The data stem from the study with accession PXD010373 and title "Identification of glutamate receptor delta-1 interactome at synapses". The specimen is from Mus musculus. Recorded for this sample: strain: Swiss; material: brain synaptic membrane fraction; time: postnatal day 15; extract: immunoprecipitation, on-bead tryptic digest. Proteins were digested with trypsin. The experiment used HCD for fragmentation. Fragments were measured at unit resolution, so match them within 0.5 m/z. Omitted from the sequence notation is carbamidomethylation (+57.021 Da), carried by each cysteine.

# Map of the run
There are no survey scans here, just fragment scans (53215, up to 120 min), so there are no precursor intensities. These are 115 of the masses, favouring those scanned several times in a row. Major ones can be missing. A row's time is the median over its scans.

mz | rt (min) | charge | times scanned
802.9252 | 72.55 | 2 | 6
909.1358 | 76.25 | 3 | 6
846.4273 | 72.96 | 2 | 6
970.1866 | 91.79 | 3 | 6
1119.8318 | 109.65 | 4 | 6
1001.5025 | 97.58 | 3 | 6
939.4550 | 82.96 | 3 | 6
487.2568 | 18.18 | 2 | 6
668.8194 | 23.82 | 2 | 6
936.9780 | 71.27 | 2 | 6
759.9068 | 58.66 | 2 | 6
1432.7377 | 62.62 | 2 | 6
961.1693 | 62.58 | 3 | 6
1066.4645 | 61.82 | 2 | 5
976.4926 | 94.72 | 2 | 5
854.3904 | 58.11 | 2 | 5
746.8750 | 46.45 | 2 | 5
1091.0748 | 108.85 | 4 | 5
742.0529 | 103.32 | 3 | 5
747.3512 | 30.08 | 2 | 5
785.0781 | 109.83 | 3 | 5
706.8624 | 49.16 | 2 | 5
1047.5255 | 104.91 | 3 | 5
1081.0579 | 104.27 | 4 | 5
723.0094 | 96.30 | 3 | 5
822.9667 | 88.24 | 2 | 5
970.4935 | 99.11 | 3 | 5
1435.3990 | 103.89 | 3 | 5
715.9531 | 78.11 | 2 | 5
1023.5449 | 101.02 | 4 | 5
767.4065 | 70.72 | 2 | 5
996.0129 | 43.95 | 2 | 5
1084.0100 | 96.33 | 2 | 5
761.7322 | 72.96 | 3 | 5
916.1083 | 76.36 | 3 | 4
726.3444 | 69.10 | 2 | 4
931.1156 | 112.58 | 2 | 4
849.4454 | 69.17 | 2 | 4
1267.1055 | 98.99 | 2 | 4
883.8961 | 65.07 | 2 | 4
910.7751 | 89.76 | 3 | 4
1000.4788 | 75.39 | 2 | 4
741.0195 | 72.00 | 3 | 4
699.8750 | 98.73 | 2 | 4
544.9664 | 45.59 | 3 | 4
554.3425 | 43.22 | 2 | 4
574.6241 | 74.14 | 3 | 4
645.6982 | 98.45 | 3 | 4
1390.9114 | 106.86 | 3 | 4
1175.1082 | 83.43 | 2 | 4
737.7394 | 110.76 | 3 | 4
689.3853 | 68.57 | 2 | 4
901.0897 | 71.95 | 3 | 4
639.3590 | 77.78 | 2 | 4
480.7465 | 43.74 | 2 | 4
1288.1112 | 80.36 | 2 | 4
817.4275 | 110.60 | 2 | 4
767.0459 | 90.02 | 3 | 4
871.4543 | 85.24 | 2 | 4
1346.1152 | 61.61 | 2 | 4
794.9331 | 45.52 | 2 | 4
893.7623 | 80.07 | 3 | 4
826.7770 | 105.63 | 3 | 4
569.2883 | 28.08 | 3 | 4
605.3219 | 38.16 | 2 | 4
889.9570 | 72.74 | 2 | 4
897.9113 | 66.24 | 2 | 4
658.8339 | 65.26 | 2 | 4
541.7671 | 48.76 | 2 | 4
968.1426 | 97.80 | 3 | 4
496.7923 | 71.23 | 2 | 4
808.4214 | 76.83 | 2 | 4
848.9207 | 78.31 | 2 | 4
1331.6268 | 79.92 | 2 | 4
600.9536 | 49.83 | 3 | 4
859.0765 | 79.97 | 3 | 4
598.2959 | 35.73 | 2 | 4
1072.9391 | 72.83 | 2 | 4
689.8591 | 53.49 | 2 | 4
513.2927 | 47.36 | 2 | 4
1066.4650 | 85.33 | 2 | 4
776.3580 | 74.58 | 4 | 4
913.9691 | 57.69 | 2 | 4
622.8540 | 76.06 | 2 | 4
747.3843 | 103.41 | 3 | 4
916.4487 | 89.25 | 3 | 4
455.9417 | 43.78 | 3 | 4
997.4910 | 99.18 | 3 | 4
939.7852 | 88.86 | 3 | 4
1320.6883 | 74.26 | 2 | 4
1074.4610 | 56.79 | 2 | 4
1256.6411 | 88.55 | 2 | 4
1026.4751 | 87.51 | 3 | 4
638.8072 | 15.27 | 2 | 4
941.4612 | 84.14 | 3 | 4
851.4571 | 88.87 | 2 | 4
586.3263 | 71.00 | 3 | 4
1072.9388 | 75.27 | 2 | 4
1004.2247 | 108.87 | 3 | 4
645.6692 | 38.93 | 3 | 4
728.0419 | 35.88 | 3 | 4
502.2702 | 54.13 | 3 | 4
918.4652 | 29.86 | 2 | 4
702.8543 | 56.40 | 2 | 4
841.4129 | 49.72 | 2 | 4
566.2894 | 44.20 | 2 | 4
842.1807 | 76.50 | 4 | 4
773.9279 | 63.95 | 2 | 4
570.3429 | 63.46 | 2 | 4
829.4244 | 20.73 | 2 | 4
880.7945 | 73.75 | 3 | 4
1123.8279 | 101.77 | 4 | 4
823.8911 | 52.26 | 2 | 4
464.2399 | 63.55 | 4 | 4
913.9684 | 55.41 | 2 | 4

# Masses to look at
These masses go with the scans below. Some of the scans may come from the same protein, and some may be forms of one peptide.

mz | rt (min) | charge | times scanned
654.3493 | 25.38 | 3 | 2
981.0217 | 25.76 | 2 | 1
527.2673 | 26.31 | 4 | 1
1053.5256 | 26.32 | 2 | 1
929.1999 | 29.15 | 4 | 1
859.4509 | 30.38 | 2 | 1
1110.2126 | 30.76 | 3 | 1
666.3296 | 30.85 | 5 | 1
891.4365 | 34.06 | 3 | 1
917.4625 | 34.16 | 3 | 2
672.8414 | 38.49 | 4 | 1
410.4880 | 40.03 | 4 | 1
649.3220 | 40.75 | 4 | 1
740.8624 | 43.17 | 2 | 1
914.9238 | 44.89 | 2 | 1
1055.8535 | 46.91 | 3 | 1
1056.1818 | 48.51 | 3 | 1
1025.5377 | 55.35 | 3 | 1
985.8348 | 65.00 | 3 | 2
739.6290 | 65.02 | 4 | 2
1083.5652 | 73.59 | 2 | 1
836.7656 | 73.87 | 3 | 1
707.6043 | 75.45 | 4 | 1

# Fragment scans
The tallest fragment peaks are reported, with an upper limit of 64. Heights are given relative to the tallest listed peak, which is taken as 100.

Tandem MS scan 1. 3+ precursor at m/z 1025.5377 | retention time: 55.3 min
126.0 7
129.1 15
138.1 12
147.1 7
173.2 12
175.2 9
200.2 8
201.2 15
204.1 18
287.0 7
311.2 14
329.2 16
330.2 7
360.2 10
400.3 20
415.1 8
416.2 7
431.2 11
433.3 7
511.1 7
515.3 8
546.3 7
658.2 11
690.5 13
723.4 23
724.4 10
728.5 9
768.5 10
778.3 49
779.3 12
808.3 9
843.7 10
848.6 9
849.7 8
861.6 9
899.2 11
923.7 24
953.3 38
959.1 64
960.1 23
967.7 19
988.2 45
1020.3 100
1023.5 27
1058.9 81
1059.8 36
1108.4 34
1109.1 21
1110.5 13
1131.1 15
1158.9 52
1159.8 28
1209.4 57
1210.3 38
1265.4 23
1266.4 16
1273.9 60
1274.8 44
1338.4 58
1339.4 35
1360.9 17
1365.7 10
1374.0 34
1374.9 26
Peak identities:
y1 +K: 147.1
y4 +SQA: 433.3
y5 +L: 546.3
y8 +EGE: 861.6
y17++: 923.7
y19++ +QA: 1023.5
y20++ +A: 1058.9
y21++ +V: 1108.4
y22++ +T: 1158.9
y23++ +T: 1209.4
y24++ +E: 1273.9
y25++ +E: 1338.4
y26++ +A: 1374.0
y28+++ +SQ: 988.2
b2 +LS: 201.2
b3 +Q: 329.2
b4 +A: 400.3
b6 +EE: 658.2
b24++: 1265.4
y1-H2O: 129.1
y2-H2O: 200.2
y4-H2O: 415.1
b3-H2O: 311.2
b5-H2O: 511.1
a2: 173.2
y18++ or y27+++: 959.1
Candidate peptides:
- LSQAEETTVAQAKETVLSQAKEGELSQAK | near certain

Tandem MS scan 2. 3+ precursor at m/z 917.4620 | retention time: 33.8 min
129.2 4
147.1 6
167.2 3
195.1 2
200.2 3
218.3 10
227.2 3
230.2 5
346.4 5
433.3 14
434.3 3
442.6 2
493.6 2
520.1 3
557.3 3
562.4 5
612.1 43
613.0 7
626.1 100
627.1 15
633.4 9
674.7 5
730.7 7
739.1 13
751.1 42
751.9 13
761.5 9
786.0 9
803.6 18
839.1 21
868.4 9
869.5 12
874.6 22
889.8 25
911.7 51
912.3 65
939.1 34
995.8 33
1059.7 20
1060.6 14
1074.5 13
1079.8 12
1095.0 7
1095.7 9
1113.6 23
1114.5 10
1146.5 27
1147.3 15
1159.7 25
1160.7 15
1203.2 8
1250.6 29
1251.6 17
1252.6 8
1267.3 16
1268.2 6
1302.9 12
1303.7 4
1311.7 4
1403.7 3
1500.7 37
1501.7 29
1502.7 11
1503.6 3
Peak identities:
y1 +K: 147.1
y2 +A: 218.3
y3 +Q: 346.4
y4 +S: 433.3
y5 +E: 562.4
y6 +A: 633.4
y7 +Q: 761.5
y8 +I: 874.6
y10 +TV: 1074.5
y13 +EEA: 1403.7
y14 +P: 1500.7
y14++: 751.1
b12: 1113.6
b12++: 557.3
b13 +H: 1250.6
b13++: 626.1
b14++ +P: 674.7
b15++ +E: 739.1
b16++ +E: 803.6
b18++ +AT: 889.8
b19++ +V: 939.1
b20++ +I: 995.8
b21++ +Q: 1059.7
b22++ +A: 1095.0
b23++ +E: 1159.7
b24++ +S: 1203.2
b25++ +Q: 1267.3
b26++ +A: 1302.9
b17++ or y16-H2O++: 839.1
precursor-H2O+++: 911.7
y4 M+1: 434.3
b12 M+1: 1114.5
b13 M+1: 1251.6
y14 M+1: 1501.7
Candidate peptides:
- RALSQAGEATAGHPEEATVIQAESQAK | near certain

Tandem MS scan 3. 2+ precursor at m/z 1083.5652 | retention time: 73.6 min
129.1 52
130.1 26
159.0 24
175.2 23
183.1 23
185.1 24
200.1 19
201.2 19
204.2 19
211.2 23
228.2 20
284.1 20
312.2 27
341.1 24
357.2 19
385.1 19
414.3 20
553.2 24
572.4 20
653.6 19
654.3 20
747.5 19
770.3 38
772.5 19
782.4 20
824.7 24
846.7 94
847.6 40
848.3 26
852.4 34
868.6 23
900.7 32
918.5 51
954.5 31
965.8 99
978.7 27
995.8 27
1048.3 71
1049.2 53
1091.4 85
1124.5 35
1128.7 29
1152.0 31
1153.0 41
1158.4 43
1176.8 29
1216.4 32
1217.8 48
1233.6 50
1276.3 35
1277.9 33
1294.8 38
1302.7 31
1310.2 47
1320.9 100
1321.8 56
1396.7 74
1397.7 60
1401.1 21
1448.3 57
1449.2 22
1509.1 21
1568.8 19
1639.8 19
Peak identities:
y1 +R: 175.2
y9: 918.5
y13: 1396.7
y15 +GD: 1568.8
y16 +A: 1639.8
b4: 385.1
b9: 770.3
b2-H2O: 183.1
a4: 357.2
y14-H2O++ or y7-NH3: 747.5
y13 M+1: 1397.7
Candidate peptides:
- LSLAAAAGDPFAYPGAGGLYKR | very likely

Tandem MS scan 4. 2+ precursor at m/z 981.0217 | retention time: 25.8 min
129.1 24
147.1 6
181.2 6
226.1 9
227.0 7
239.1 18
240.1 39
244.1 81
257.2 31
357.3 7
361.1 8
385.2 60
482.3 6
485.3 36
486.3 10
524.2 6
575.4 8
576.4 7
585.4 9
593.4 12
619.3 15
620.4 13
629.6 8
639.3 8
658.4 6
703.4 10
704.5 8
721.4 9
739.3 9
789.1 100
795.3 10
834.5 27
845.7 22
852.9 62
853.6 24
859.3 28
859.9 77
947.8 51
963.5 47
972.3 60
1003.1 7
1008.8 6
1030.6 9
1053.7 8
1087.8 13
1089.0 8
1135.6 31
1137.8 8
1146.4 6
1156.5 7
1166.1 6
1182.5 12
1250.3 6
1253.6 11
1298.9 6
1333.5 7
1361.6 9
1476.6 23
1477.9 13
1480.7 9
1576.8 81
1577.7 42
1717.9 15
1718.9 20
Peak identities:
y1 +K: 147.1
y2 +P: 244.1
y5 +GAL: 485.3
y10: 1053.7
y11 +E: 1182.5
y12 +A: 1253.6
y15 +PPE: 1576.8
y15++: 789.1
y16++ +K: 852.9
b2 +KQ: 257.2
b3 +K: 385.2
b4 +P: 482.3
b10: 1135.6
b12 +PE: 1361.6
b13 +D: 1476.6
b13++: 739.3
b16 +GAL: 1717.9
b16++: 859.9
y1-H2O: 129.1
y2-H2O: 226.1
b2-H2O: 239.1
b2-NH3: 240.1
precursor-H2O++: 972.3
y5 M+1: 486.3
y15 M+1: 1577.7
b16 M+1: 1718.9
Candidate peptides:
- KQKPPEAEVQPEDGALPK | near certain

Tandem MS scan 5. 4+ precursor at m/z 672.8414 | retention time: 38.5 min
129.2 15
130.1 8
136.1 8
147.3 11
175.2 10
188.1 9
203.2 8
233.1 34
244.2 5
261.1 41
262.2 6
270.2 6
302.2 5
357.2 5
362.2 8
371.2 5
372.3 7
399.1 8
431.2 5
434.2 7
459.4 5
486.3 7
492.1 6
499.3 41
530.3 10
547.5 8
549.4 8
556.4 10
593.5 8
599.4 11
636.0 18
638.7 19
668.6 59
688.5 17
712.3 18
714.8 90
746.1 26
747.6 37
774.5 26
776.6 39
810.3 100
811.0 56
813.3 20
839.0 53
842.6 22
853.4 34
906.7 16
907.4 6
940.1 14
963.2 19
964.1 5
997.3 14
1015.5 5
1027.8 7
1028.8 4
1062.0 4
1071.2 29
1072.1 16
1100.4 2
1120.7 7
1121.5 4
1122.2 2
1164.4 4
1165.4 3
Peak identities:
y1 +K: 147.3
y3 +PQ: 372.3
y4 +S: 459.4
y5 +A: 530.3
y10++: 492.1
y14+++: 486.3
y16++ +VE: 842.6
y17++ +Q: 906.7
y18++ +I: 963.2
y19++ +E: 1027.8
y20+++ +S: 714.8
y21++ +V: 1120.7
y21+++: 747.6
y22++ +S: 1164.4
y22+++: 776.6
y23+++ +T: 810.3
y24+++ +E: 853.4
b2 +ME: 261.1
b3 +T: 362.2
y1-H2O: 129.2
y20-H2O++: 1062.0
b4-H2O: 431.2
a2: 233.1
y20++ or b20-H2O++: 1071.2
precursor-H2O++++: 668.6
Candidate peptides:
- METSVSEIQVETKDEKGPVAASPQK | near certain

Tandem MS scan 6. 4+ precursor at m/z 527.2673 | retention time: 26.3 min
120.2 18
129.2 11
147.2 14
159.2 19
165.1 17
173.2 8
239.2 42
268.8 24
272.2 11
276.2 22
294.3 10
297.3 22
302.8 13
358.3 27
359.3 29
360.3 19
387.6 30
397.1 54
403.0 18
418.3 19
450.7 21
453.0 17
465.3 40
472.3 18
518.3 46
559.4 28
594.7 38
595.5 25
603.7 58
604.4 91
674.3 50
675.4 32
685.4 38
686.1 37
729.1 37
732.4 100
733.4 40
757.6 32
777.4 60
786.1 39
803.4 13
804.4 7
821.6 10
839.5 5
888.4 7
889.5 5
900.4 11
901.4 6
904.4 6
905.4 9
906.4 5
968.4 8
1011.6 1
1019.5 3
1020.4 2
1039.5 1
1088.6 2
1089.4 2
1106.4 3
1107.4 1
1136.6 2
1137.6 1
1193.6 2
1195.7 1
Peak identities:
y1 +K: 147.2
y4 +ASI: 418.3
y5 +W: 604.4
y5++: 302.8
y6 +A: 675.4
y7 +G: 732.4
y8 +A: 803.4
y9 +P: 900.4
y9++: 450.7
y13++: 685.4
y14++ +S: 729.1
y15++ +G: 757.6
y16++ +G: 786.1
y17++ +A: 821.6
b2 +HT: 239.2
b2++: 120.2
b4 +PE: 465.3
b5++ +A: 268.8
b6++ +G: 297.3
b12++: 603.7
b12+++: 403.0
y1-H2O: 129.2
b5-H2O: 518.3
b10-H2O: 904.4
b10-NH3: 905.4
immonium W: 159.2
y7 M+1: 733.4
y8 M+1: 804.4
y9 M+1: 901.4
b10-NH3 M+1: 906.4
Candidate peptides:
- HTPEAGGSGQRQPAGAWASIK | near certain

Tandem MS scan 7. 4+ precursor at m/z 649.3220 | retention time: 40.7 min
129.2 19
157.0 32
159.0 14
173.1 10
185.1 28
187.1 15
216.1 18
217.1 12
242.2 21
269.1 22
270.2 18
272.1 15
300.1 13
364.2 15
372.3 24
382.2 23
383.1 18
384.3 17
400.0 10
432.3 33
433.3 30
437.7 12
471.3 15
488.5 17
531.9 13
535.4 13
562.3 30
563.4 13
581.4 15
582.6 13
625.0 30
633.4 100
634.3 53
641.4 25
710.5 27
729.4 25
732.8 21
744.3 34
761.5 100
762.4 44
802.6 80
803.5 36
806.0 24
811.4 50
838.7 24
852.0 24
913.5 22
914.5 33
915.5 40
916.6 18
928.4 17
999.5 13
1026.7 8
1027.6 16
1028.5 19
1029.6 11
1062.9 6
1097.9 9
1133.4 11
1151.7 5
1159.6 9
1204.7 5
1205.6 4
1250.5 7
Relative to scan 2, the neutral mass is about 156.11 Da lighter. Shared peaks include scan 2's y4, y5, y6 and y7.
Peak identities:
y4: 433.3
y5 +E: 562.3
y6 +A: 633.4
y7 +Q: 761.5
y21++: 1062.9
b2 +AL: 185.1
b3 +S: 272.1
b5 +QA: 471.3
y1-H2O: 129.2
b4-H2O: 382.2
b17-H2O++: 802.6
b18-H2O++: 852.0
a2: 157.0
a4: 372.3
b17++ or b9-H2O: 811.4
y5 M+1: 563.4
y6 M+1: 634.3
y7 M+1: 762.4
Candidate peptides:
- ALSQAGEATAGHPEEATVIQAESQAK | very likely

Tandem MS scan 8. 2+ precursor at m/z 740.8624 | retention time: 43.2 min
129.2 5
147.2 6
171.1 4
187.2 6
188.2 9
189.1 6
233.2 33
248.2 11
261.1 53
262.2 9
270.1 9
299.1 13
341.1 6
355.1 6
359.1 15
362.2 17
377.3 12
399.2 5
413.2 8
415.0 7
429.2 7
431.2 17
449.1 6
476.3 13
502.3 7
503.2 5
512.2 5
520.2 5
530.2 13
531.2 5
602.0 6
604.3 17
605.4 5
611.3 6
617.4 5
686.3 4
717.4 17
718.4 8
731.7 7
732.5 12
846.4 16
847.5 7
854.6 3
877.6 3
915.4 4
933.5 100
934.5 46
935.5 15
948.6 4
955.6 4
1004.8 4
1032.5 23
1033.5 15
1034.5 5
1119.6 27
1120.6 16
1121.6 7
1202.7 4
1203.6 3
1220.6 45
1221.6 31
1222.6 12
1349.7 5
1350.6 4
Against scan 5, this peptide measures about 1207.63 Da lighter. Recurring here: scan 5's b2, b3 and y1.
Peak identities:
y1 +K: 147.2
y2 +T: 248.2
y3 +E: 377.3
y4 +V: 476.3
y5 +Q: 604.3
y6 +I: 717.4
y7 +E: 846.4
y8 +S: 933.5
y9 +V: 1032.5
y10 +S: 1119.6
y11 +T: 1220.6
y12 +E: 1349.7
b2 +ME: 261.1
b3 +T: 362.2
b4 +S: 449.1
y1-H2O: 129.2
y8-H2O: 915.4
y11-H2O: 1202.7
b4-H2O: 431.2
b5-H2O: 530.2
a2: 233.2
a5: 520.2
y6++ or y3-H2O: 359.1
y5 M+1: 605.4
y6 M+1: 718.4
y7 M+1: 847.5
y8 M+1: 934.5
y9 M+1: 1033.5
y10 M+1: 1120.6
y11 M+1: 1221.6
y12 M+1: 1350.6
Candidate peptides:
- METSVSEIQVETK | near certain

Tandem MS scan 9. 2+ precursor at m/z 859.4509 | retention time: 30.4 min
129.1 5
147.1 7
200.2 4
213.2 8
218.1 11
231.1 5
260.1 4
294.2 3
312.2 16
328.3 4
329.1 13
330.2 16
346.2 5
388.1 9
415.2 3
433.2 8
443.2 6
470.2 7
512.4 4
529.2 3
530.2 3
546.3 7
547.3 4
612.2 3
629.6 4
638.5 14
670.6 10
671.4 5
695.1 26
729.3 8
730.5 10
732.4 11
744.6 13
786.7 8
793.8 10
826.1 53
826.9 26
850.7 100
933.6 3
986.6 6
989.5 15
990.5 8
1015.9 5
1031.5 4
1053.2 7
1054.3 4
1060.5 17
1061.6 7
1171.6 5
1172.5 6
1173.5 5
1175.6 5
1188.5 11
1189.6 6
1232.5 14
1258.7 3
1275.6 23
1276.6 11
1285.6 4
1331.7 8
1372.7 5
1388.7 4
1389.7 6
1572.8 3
Against scan 1, the neutral mass is about 1356.70 Da lighter. The peaks in common include that scan's y1, y4 and y5.
Peak identities:
y1 +K: 147.1
y2 +A: 218.1
y3 +Q: 346.2
y4 +S: 433.2
y5 +L: 546.3
y7 +GE: 732.4
y9 +KE: 989.5
y10 +A: 1060.5
y11 +Q: 1188.5
y12 +S: 1275.6
y12++: 638.5
y13 +L: 1388.7
y13++: 695.1
y14++ +V: 744.6
b2 +ET: 231.1
b3 +V: 330.2
b4 +L: 443.2
b5 +S: 530.2
b7 +QA: 729.3
b9 +KE: 986.6
b11 +GE: 1172.5
b12 +L: 1285.6
b13 +S: 1372.7
y1-H2O: 129.1
y2-H2O: 200.2
y3-NH3: 329.1
y5-NH3: 529.2
y11-NH3: 1171.6
y12-NH3: 1258.7
b2-H2O: 213.2
b3-H2O: 312.2
precursor-H2O++: 850.7
y5 M+1: 547.3
y9 M+1: 990.5
y10 M+1: 1061.6
b11 M+1: 1173.5
y11 M+1: 1189.6
y12 M+1: 1276.6
Candidate peptides:
- ETVLSQAKEGELSQAK | near certain

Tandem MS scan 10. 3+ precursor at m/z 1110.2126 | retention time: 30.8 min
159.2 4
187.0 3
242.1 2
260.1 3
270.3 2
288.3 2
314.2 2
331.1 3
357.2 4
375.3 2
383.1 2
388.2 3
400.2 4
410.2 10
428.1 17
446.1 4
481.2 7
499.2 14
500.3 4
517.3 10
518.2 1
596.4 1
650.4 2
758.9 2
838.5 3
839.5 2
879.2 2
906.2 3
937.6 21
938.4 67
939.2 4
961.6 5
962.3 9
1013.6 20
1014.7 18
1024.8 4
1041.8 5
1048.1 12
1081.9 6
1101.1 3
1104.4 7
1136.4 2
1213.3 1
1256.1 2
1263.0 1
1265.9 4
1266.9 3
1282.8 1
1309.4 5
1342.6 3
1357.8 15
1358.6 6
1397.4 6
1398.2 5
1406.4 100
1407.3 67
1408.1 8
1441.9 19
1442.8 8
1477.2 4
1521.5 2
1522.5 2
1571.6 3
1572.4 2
Peak identities:
y4: 388.2
y13++: 650.4
y24++: 1265.9
y25++ +S: 1309.4
y26++ +P: 1357.8
y27++ +P: 1406.4
y28++ +A: 1441.9
y28+++: 961.6
y29++ +A: 1477.2
y31++ +TS: 1571.6
y31+++: 1048.1
b4: 375.3
b5 +A: 446.1
b6 +A: 517.3
b30+++: 1013.6
y27-H2O++: 1397.4
b4-H2O: 357.2
b5-H2O: 428.1
b6-H2O: 499.2
a2: 159.2
a3: 260.1
b6-H2O M+1: 500.3
b6 M+1: 518.2
Candidate peptides:
- SVTSAAPPSPATTHQHSLEEPSNGIRESAPSGK isolated at M+1 | very likely

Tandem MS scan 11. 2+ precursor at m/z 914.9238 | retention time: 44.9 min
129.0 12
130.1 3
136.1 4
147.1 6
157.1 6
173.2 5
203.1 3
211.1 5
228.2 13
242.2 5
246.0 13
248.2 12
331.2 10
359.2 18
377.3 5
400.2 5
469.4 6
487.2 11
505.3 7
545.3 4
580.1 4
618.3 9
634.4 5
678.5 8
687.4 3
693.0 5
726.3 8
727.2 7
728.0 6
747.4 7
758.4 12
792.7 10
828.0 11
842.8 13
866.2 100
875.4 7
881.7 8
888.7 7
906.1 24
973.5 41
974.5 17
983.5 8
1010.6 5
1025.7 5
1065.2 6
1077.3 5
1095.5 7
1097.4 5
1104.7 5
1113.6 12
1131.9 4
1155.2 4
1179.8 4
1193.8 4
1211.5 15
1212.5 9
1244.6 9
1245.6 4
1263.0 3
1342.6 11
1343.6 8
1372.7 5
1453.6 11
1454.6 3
Peak identities:
y2 +TK: 248.2
y3 +E: 377.3
y4 +K: 505.3
y5 +E: 634.4
y6 +L: 747.4
y8 +PE: 973.5
y10 +GT(+79.97): 1211.5
y11 +M: 1342.6
y14++ +AIQ: 828.0
b3 +SSA: 246.0
b4 +I: 359.2
b5 +Q: 487.2
b6 +M: 618.3
y1-H2O: 129.0
y10-H3PO4: 1113.6
y11-H3PO4: 1244.6
y12-H3PO4: 1372.7
y12-NH3: 1453.6
b2-H2O: 157.1
b3-H2O: 228.2
b5-H2O: 469.4
b8-H3PO4: 758.4
b11-H3PO4: 1097.4
a4: 331.2
y13++ or b15-H3PO4++: 792.7
precursor-H3PO4++: 866.2
precursor-H2O++: 906.1
y8 M+1: 974.5
y10 M+1: 1212.5
y11-H3PO4 M+1: 1245.6
y11 M+1: 1343.6
y12-NH3 M+1: 1454.6
Candidate peptides:
- SSAIQMGT(+79.97)PELEKETK | near certain

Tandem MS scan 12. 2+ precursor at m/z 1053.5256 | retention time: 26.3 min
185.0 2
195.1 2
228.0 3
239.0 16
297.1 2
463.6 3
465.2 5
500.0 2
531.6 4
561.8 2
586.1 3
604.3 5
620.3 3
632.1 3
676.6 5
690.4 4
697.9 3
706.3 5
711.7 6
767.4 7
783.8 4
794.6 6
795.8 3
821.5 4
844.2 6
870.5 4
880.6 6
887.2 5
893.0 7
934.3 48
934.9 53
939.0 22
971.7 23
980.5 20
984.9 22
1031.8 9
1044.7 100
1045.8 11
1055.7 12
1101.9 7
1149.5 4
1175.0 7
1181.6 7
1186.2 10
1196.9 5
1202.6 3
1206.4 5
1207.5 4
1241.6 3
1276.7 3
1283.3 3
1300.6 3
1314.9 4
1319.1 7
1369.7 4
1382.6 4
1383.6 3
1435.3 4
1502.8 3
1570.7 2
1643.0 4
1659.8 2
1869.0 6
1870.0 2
The same neutral mass as scan 6, at another charge and at about the same time. Shared peaks include that scan's b2, b4, y5 and y17++.
Peak identities:
y5: 604.3
y13: 1369.7
y16 +GGS: 1570.7
y17++ +A: 821.5
y19++ +PE: 934.9
y20++ +T: 984.9
b2 +HT: 239.0
b4 +PE: 465.2
b12: 1206.4
b16: 1502.8
b20++: 980.5
b7-H2O: 632.1
b20-H2O++: 971.7
precursor-H2O++: 1044.7
b12 M+1: 1207.5
Candidate peptides:
- HTPEAGGSGQRQPAGAWASIK | near certain

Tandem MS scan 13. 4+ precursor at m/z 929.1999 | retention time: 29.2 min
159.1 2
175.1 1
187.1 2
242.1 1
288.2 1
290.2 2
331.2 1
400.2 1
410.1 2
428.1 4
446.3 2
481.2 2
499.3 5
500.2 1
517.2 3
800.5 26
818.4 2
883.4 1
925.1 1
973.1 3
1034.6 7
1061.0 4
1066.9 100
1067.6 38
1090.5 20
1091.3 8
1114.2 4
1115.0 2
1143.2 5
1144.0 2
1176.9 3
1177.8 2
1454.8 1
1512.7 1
Peak identities:
y1 +R: 175.1
y2 +D: 290.2
y30+++: 1066.9
y31+++ +A: 1090.5
y32+++ +A: 1114.2
y33+++ +S: 1143.2
y34+++ +T: 1176.9
b2 +SV: 187.1
b3 +T: 288.2
b5 +SA: 446.3
b6 +A: 517.2
b5-H2O: 428.1
b6-H2O: 499.3
b6-H2O M+1: 500.2
Candidate peptides:
- SVTSAAPPSPATTHQHSLEEPSNGIRESAPSGKDDR | very likely

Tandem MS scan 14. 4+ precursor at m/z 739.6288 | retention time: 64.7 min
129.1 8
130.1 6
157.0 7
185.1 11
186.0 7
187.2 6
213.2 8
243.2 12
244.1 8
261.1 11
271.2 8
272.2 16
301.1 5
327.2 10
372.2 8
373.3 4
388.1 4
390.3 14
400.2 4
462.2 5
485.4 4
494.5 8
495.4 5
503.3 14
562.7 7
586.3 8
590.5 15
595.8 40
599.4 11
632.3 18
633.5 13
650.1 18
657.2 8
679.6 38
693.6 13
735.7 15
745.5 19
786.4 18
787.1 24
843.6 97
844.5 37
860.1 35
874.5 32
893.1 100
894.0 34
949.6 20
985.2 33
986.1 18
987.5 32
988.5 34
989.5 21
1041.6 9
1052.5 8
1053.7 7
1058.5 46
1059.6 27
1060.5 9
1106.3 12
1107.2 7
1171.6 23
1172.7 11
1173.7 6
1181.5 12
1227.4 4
Peak identities:
y2 +NK: 261.1
y3 +E: 390.3
y4 +L: 503.3
y5 +E: 632.3
y6 +L: 745.5
y7 +E: 874.5
y8 +I: 987.5
y8++: 494.5
y9 +A: 1058.5
y10 +I: 1171.6
y10++: 586.3
b11++: 599.4
b12++ +T: 650.1
b13++ +S: 693.6
b16++ +GEN: 843.6
b17++ +V: 893.1
b17+++: 595.8
b18++ +I: 949.6
b19++ +A: 985.2
b20++ +I: 1041.6
b21++ +E: 1106.3
b23++ +LE: 1227.4
y1-H2O: 129.1
y2-H2O: 243.2
y3-H2O: 372.2
b3-NH3: 327.2
b15++ or y14++: 786.4
y9 M+1: 1059.6
y10 M+1: 1172.7
Candidate peptides:
- KSQESHISNSVTSGENVIAIELELENK | near certain

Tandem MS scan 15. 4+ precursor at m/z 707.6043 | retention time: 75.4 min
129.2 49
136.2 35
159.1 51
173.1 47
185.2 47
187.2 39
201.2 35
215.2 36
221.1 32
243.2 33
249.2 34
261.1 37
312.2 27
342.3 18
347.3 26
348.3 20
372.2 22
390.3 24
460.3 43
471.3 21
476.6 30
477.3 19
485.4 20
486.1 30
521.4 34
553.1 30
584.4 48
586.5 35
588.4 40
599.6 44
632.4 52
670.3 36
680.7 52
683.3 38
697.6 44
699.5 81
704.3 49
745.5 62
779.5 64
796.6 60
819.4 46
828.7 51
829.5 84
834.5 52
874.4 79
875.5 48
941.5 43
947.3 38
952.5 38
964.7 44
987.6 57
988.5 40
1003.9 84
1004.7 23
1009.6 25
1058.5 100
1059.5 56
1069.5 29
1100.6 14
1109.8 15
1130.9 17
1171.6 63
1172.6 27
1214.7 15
Compared with scan 14, the neutral mass is about 128.10 Da lighter. Shared peaks include scan 14's y2, y3, y5, y6, y7, y8, y9 and y10. Moved by the same mass, divided by the ion's charge: that scan's b16++ to 779.5 (b15++ here).
Peak identities:
y2 +NK: 261.1
y3 +E: 390.3
y5 +EL: 632.4
y6 +L: 745.5
y7 +E: 874.4
y8 +I: 987.6
y9 +A: 1058.5
y10 +I: 1171.6
y15++: 829.5
b10: 1069.5
b15++: 779.5
y3-H2O: 372.2
y7 M+1: 875.5
y8 M+1: 988.5
y9 M+1: 1059.5
y10 M+1: 1172.6
Candidate peptides:
- SQESHISNSVTSGENVIAIELELENK | very likely

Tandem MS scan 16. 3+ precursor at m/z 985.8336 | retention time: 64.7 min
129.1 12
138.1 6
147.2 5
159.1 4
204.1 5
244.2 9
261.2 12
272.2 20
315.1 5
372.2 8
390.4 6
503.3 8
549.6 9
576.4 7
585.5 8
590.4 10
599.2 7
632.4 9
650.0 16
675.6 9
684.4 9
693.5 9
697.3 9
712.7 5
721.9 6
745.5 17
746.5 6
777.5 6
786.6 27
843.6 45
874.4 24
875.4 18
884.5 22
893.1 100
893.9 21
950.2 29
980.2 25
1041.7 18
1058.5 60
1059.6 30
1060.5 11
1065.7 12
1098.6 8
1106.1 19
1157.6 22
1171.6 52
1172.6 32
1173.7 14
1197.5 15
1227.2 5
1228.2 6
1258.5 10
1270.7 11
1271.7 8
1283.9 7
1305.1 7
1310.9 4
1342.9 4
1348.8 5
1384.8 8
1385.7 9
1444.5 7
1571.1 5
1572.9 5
Same neutral mass as scan 14, at another charge and at about the same time. Shared peaks include scan 14's y2, y3, y4, y5, y6, y7, y9 and y10.
Peak identities:
y1 +K: 147.2
y2 +N: 261.2
y3 +E: 390.4
y4 +L: 503.3
y5 +E: 632.4
y6 +L: 745.5
y7 +E: 874.4
y9 +AI: 1058.5
y10 +I: 1171.6
y11 +V: 1270.7
y12 +N: 1384.8
b6: 697.3
b10: 1098.6
b10++: 549.6
b11 +V: 1197.5
b11++: 599.2
b12++ +T: 650.0
b13 +S: 1385.7
b13++: 693.5
b14++ +G: 721.9
b15++ +E: 786.6
b16++ +N: 843.6
b17++ +V: 893.1
b20++ +IAI: 1041.7
b21++ +E: 1106.1
b23++ +LE: 1227.2
b24++ +L: 1283.9
y1-H2O: 129.1
y2-NH3: 244.2
y3-H2O: 372.2
b13-H2O++: 684.4
precursor-H2O+++: 980.2
y6 M+1: 746.5
y9 M+1: 1059.6
y10 M+1: 1172.6
y11 M+1: 1271.7
Candidate peptides:
- KSQESHISNSVTSGENVIAIELELENK | near certain

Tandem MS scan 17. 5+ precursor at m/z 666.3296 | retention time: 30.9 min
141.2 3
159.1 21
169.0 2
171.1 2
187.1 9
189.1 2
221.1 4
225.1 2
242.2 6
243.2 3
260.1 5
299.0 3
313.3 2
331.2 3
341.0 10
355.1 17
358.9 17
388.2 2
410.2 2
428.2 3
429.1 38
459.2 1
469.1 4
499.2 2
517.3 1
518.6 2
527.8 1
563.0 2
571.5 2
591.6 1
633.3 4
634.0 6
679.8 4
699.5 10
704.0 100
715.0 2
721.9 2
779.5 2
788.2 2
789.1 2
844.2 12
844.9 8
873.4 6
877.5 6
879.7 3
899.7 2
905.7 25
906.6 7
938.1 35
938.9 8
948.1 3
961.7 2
Peak identities:
y17++: 879.7
y18++ +H: 948.1
y24+++: 844.2
y26+++ +PS: 905.7
y27+++ +P: 938.1
b2 +SV: 187.1
b2-H2O: 169.0
b5-H2O: 428.2
b6-H2O: 499.2
a2: 159.1
a3: 260.1
Candidate peptides:
- SVTSAAPPSPATTHQHSLEEPSNGIRESAPSGK | very likely

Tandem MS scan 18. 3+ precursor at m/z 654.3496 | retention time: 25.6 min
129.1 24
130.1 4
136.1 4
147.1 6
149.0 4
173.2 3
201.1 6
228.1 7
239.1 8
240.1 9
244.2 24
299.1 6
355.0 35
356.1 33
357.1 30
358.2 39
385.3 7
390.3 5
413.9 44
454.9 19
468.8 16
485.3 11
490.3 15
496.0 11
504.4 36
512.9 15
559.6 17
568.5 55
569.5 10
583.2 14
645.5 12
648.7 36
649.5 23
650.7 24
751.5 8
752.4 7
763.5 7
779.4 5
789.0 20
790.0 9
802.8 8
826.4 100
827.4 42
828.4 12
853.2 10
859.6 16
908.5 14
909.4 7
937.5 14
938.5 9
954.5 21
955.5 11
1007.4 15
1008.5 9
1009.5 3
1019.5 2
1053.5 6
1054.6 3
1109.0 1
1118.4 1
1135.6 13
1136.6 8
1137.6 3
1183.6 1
The same neutral mass as scan 4, at another charge and at about the same time. Shared peaks include scan 4's b10, b16++, y1, y2, y5, y10, y15++ and y16++.
Peak identities:
y1 +K: 147.1
y2 +P: 244.2
y5 +GAL: 485.3
y8 +PED: 826.4
y8++: 413.9
y9 +Q: 954.5
y10 +V: 1053.5
y15++: 789.0
y16++ +K: 853.2
b3 +KQK: 385.3
b6++ +PPE: 355.0
b7 +A: 779.4
b7++: 390.3
b8 +E: 908.5
b8++: 454.9
b9 +V: 1007.4
b9++: 504.4
b10 +Q: 1135.6
b10++: 568.5
b15++: 802.8
b16++ +L: 859.6
y9-NH3: 937.5
y9-H2O++: 468.8
b2-H2O: 239.1
b2-NH3: 240.1
a7: 751.5
b2++ or y1-H2O: 129.1
y8 M+1: 827.4
b8 M+1: 909.4
y9-NH3 M+1: 938.5
y9 M+1: 955.5
b9 M+1: 1008.5
y10 M+1: 1054.6
b10 M+1: 1136.6
Candidate peptides:
- KQKPPEAEVQPEDGALPK | near certain

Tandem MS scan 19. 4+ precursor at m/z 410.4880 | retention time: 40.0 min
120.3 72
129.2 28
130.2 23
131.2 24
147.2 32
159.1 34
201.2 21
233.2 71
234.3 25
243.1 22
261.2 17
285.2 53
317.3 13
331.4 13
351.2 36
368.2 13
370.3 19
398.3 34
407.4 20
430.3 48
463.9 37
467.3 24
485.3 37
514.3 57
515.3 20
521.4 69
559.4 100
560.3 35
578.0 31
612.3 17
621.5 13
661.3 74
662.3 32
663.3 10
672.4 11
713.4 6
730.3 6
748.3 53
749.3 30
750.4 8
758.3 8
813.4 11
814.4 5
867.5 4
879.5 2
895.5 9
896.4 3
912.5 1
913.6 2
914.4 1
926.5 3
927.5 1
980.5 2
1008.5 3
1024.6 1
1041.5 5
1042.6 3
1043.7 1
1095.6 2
Peak identities:
y1 +K: 147.2
y4 +PGE: 430.3
y7 +NRL: 813.4
y7++: 407.4
y8 +I: 926.5
y8++: 463.9
y9 +D: 1041.5
y9++: 521.4
y10++ +L: 578.0
y11++ +S: 621.5
b2 +RQ: 285.2
b3 +L: 398.3
b4 +S: 485.3
b4++: 243.1
b6 +LD: 713.4
y11-H2O++: 612.3
b4-H2O: 467.3
a3: 370.3
a1 or y1-H2O: 129.2
y7 M+1: 814.4
y8 M+1: 927.5
y9 M+1: 1042.6
Candidate peptides:
- RQLSLDINRLPGEK | near certain

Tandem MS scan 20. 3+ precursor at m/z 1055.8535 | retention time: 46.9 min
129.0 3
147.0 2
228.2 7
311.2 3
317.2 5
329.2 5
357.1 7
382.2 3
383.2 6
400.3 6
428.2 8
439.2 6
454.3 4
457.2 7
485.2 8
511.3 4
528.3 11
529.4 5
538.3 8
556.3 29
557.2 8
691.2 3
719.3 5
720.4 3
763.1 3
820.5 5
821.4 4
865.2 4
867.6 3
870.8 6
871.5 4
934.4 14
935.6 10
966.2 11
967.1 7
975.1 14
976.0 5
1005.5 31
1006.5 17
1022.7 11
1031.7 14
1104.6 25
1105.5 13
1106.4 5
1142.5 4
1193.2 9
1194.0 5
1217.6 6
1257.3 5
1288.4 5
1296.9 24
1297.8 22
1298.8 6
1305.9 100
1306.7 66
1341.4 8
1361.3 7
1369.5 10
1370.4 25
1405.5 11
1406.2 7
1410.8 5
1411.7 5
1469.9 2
Peak identities:
y1 +K: 147.0
y3 +GL: 317.2
y7: 719.3
y8 +T: 820.5
y9 +N: 934.4
y10 +A: 1005.5
y11 +V: 1104.6
y12 +L: 1217.6
y24++: 1257.3
y25++ +P: 1305.9
y26++ +A: 1341.4
y27++ +G: 1369.5
y28++ +A: 1405.5
y29++ +E: 1469.9
b2 +AG: 129.0
b3 +V: 228.2
b4 +E: 357.1
b5 +A: 428.2
b6 +G: 485.2
b7 +A: 556.3
b18++: 867.6
b20++ +NT: 975.1
b21++ +L: 1031.7
b7-H2O: 538.3
b21-H2O++: 1022.7
a4: 329.2
a6: 457.2
a7: 528.3
b20-H2O++ or b20-NH3++: 966.2
y25-H2O++ or y25-NH3++: 1296.9
b7 M+1: 557.2
y7 M+1: 720.4
y8 M+1: 821.4
y9 M+1: 935.6
y10 M+1: 1006.5
y11 M+1: 1105.5
Candidate peptides:
- AGVEAGAPPGRAPDQEETNTLVANTSNSNGLK | near certain

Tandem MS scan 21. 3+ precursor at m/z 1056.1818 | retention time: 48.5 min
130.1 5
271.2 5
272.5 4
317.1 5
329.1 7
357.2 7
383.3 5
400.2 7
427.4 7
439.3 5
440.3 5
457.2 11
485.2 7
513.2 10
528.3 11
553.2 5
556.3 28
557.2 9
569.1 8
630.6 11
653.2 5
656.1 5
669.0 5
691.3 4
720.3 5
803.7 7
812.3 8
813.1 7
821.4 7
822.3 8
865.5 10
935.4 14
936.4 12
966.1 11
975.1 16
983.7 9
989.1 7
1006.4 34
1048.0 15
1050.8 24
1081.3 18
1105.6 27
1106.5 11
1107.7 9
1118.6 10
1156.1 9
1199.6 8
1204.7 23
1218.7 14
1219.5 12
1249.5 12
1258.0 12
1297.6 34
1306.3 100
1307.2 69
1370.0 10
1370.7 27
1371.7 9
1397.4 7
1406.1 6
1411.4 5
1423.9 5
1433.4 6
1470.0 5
Compared with scan 20, this peptide measures about 0.98 Da heavier. Recurring here: that scan's b4, b6, b7, b20++, y25++ and y27++.
Peak identities:
y7: 720.3
y8 +T: 821.4
y9 +N: 935.4
y10 +A: 1006.4
y11 +V: 1105.6
y11++: 553.2
y12 +L: 1218.7
y24++: 1258.0
y25++ +P: 1306.3
y27++ +GA: 1370.0
b4: 357.2
b6 +AG: 485.2
b7 +A: 556.3
b8 +P: 653.2
b20++: 975.1
b22++ +LV: 1081.3
y1-NH3: 130.1
b20-H2O++: 966.1
a6: 457.2
a7: 528.3
y25-H2O++ or y25-NH3++: 1297.6
b7 M+1: 557.2
y11 M+1: 1106.5
y12 M+1: 1219.5
Candidate peptides:
- AGVEAGAPPGRAPDQEETNTLVANTSNSN(+0.98)GLK | likely
- AGVEAGAPPGRAPDQEETNTLVANTSN(+0.98)SNGLK | long shot
These differ only in where the modification sits.

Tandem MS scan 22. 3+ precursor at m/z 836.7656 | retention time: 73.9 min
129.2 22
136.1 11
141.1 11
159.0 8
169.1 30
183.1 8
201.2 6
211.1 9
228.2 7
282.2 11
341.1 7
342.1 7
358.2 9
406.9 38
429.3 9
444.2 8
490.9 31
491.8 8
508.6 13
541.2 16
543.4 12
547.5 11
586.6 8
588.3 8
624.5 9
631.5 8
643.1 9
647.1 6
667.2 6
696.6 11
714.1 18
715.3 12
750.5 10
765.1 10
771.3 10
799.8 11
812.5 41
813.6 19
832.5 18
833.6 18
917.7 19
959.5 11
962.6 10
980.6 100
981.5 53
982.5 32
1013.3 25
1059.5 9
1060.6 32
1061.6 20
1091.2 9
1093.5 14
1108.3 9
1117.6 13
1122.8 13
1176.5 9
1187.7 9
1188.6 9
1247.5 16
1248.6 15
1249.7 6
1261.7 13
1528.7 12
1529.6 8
Peak identities:
y5: 543.4
y7++ +TA: 358.2
y8 +P: 812.5
y8++: 406.9
y10 +PA: 980.6
y10++: 490.9
y11 +L: 1093.5
y11++: 547.5
y13 +PA: 1261.7
y13++: 631.5
y14++ +A: 667.2
b10: 1176.5
b11 +A: 1247.5
b11++: 624.5
b14 +PAL: 1528.7
b14++: 765.1
y4-NH3: 429.3
b2-H2O: 201.2
y10 M+1: 981.5
b11 M+1: 1248.6
b14 M+1: 1529.6
Candidate peptides:
- FAKMPDEPMEAPALPAPTAPIVSK | very likely

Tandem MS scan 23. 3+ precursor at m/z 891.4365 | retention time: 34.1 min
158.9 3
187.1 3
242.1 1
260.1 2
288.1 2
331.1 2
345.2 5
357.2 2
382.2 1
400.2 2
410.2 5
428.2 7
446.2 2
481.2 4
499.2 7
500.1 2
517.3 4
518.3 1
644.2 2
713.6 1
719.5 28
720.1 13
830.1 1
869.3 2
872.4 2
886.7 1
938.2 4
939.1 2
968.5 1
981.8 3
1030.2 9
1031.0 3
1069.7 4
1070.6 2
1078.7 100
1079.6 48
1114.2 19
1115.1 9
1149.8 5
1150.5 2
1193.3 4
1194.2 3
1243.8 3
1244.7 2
Compared with scan 13, the neutral mass is about 1041.48 Da lighter. Shared peaks include scan 13's b2, b5 and b6. Moved by the same mass, divided by the ion's charge: scan 13's y30+++ to 719.5 (y20+++ here).
Peak identities:
y3 +GIR: 345.2
y17++: 938.2
y18++ +S: 981.8
y19++ +P: 1030.2
y20++ +P: 1078.7
y20+++: 719.5
y21++ +A: 1114.2
y22++ +A: 1149.8
y24++ +TS: 1243.8
b2 +SV: 187.1
b5 +TSA: 446.2
b6 +A: 517.3
y20-H2O++: 1069.7
b4-H2O: 357.2
b5-H2O: 428.2
b6-H2O: 499.2
b6-H2O M+1: 500.1
b6 M+1: 518.3
Candidate peptides:
- SVTSAAPPSPATTHQHSLEEPSN(+0.98)GIR | very likely

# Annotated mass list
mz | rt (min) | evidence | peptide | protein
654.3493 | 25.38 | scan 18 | KQKPPEAEVQPEDGALPK | Akap5
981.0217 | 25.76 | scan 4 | KQKPPEAEVQPEDGALPK | Akap5
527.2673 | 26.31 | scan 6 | HTPEAGGSGQRQPAGAWASIK | Akap5
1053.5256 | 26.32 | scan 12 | HTPEAGGSGQRQPAGAWASIK | Akap5
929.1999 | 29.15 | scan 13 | SVTSAAPPSPATTHQHSLEEPSNGIRESAPSGKDDR | Akap5
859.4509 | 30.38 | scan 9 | ETVLSQAKEGELSQAK | Akap5
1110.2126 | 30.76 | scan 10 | SVTSAAPPSPATTHQHSLEEPSNGIRESAPSGK isolated at M+1 | Akap5
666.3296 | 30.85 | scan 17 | SVTSAAPPSPATTHQHSLEEPSNGIRESAPSGK | Akap5
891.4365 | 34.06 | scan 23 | SVTSAAPPSPATTHQHSLEEPSN(+0.98)GIR | Akap5
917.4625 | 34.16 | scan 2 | RALSQAGEATAGHPEEATVIQAESQAK | Akap5
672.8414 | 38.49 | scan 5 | METSVSEIQVETKDEKGPVAASPQK | Akap5
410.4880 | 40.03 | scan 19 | RQLSLDINRLPGEK | Brd3
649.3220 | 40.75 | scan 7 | ALSQAGEATAGHPEEATVIQAESQAK | Akap5
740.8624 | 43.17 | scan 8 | METSVSEIQVETK | Akap5
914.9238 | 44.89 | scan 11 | SSAIQMGT(+79.97)PELEKETK | Akap5
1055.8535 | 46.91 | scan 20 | AGVEAGAPPGRAPDQEETNTLVANTSNSNGLK | Slc30a1
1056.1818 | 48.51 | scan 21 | AGVEAGAPPGRAPDQEETNTLVANTSNSN(+0.98)GLK (site uncertain) | Slc30a1
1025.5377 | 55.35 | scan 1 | LSQAEETTVAQAKETVLSQAKEGELSQAK | Akap5
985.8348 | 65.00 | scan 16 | KSQESHISNSVTSGENVIAIELELENK | Akap5
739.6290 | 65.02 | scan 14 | KSQESHISNSVTSGENVIAIELELENK | Akap5
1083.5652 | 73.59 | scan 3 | LSLAAAAGDPFAYPGAGGLYKR | Srcin1
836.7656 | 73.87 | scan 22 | FAKMPDEPMEAPALPAPTAPIVSK | Brd3
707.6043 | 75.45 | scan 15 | SQESHISNSVTSGENVIAIELELENK | Akap5

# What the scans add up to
- Scans 1, 2, 4, 5, 6, 7, 8, 9, 10, 11, 12, 13, 14, 15, 16, 17, 18 and 23: 14 peptides of A-kinase anchor protein 5 (Akap5, D3YVF0). These scans cover residues 1-25, 61-81, 95-112, 186-228, 254-289, 318-344 and 348-376 of its 745 residues.
- Scans 19 and 22: 2 peptides of Bromodomain-containing protein 3 (Brd3, Q8K2F0). These scans cover residues 411-434 and 579-592 of its 726 residues.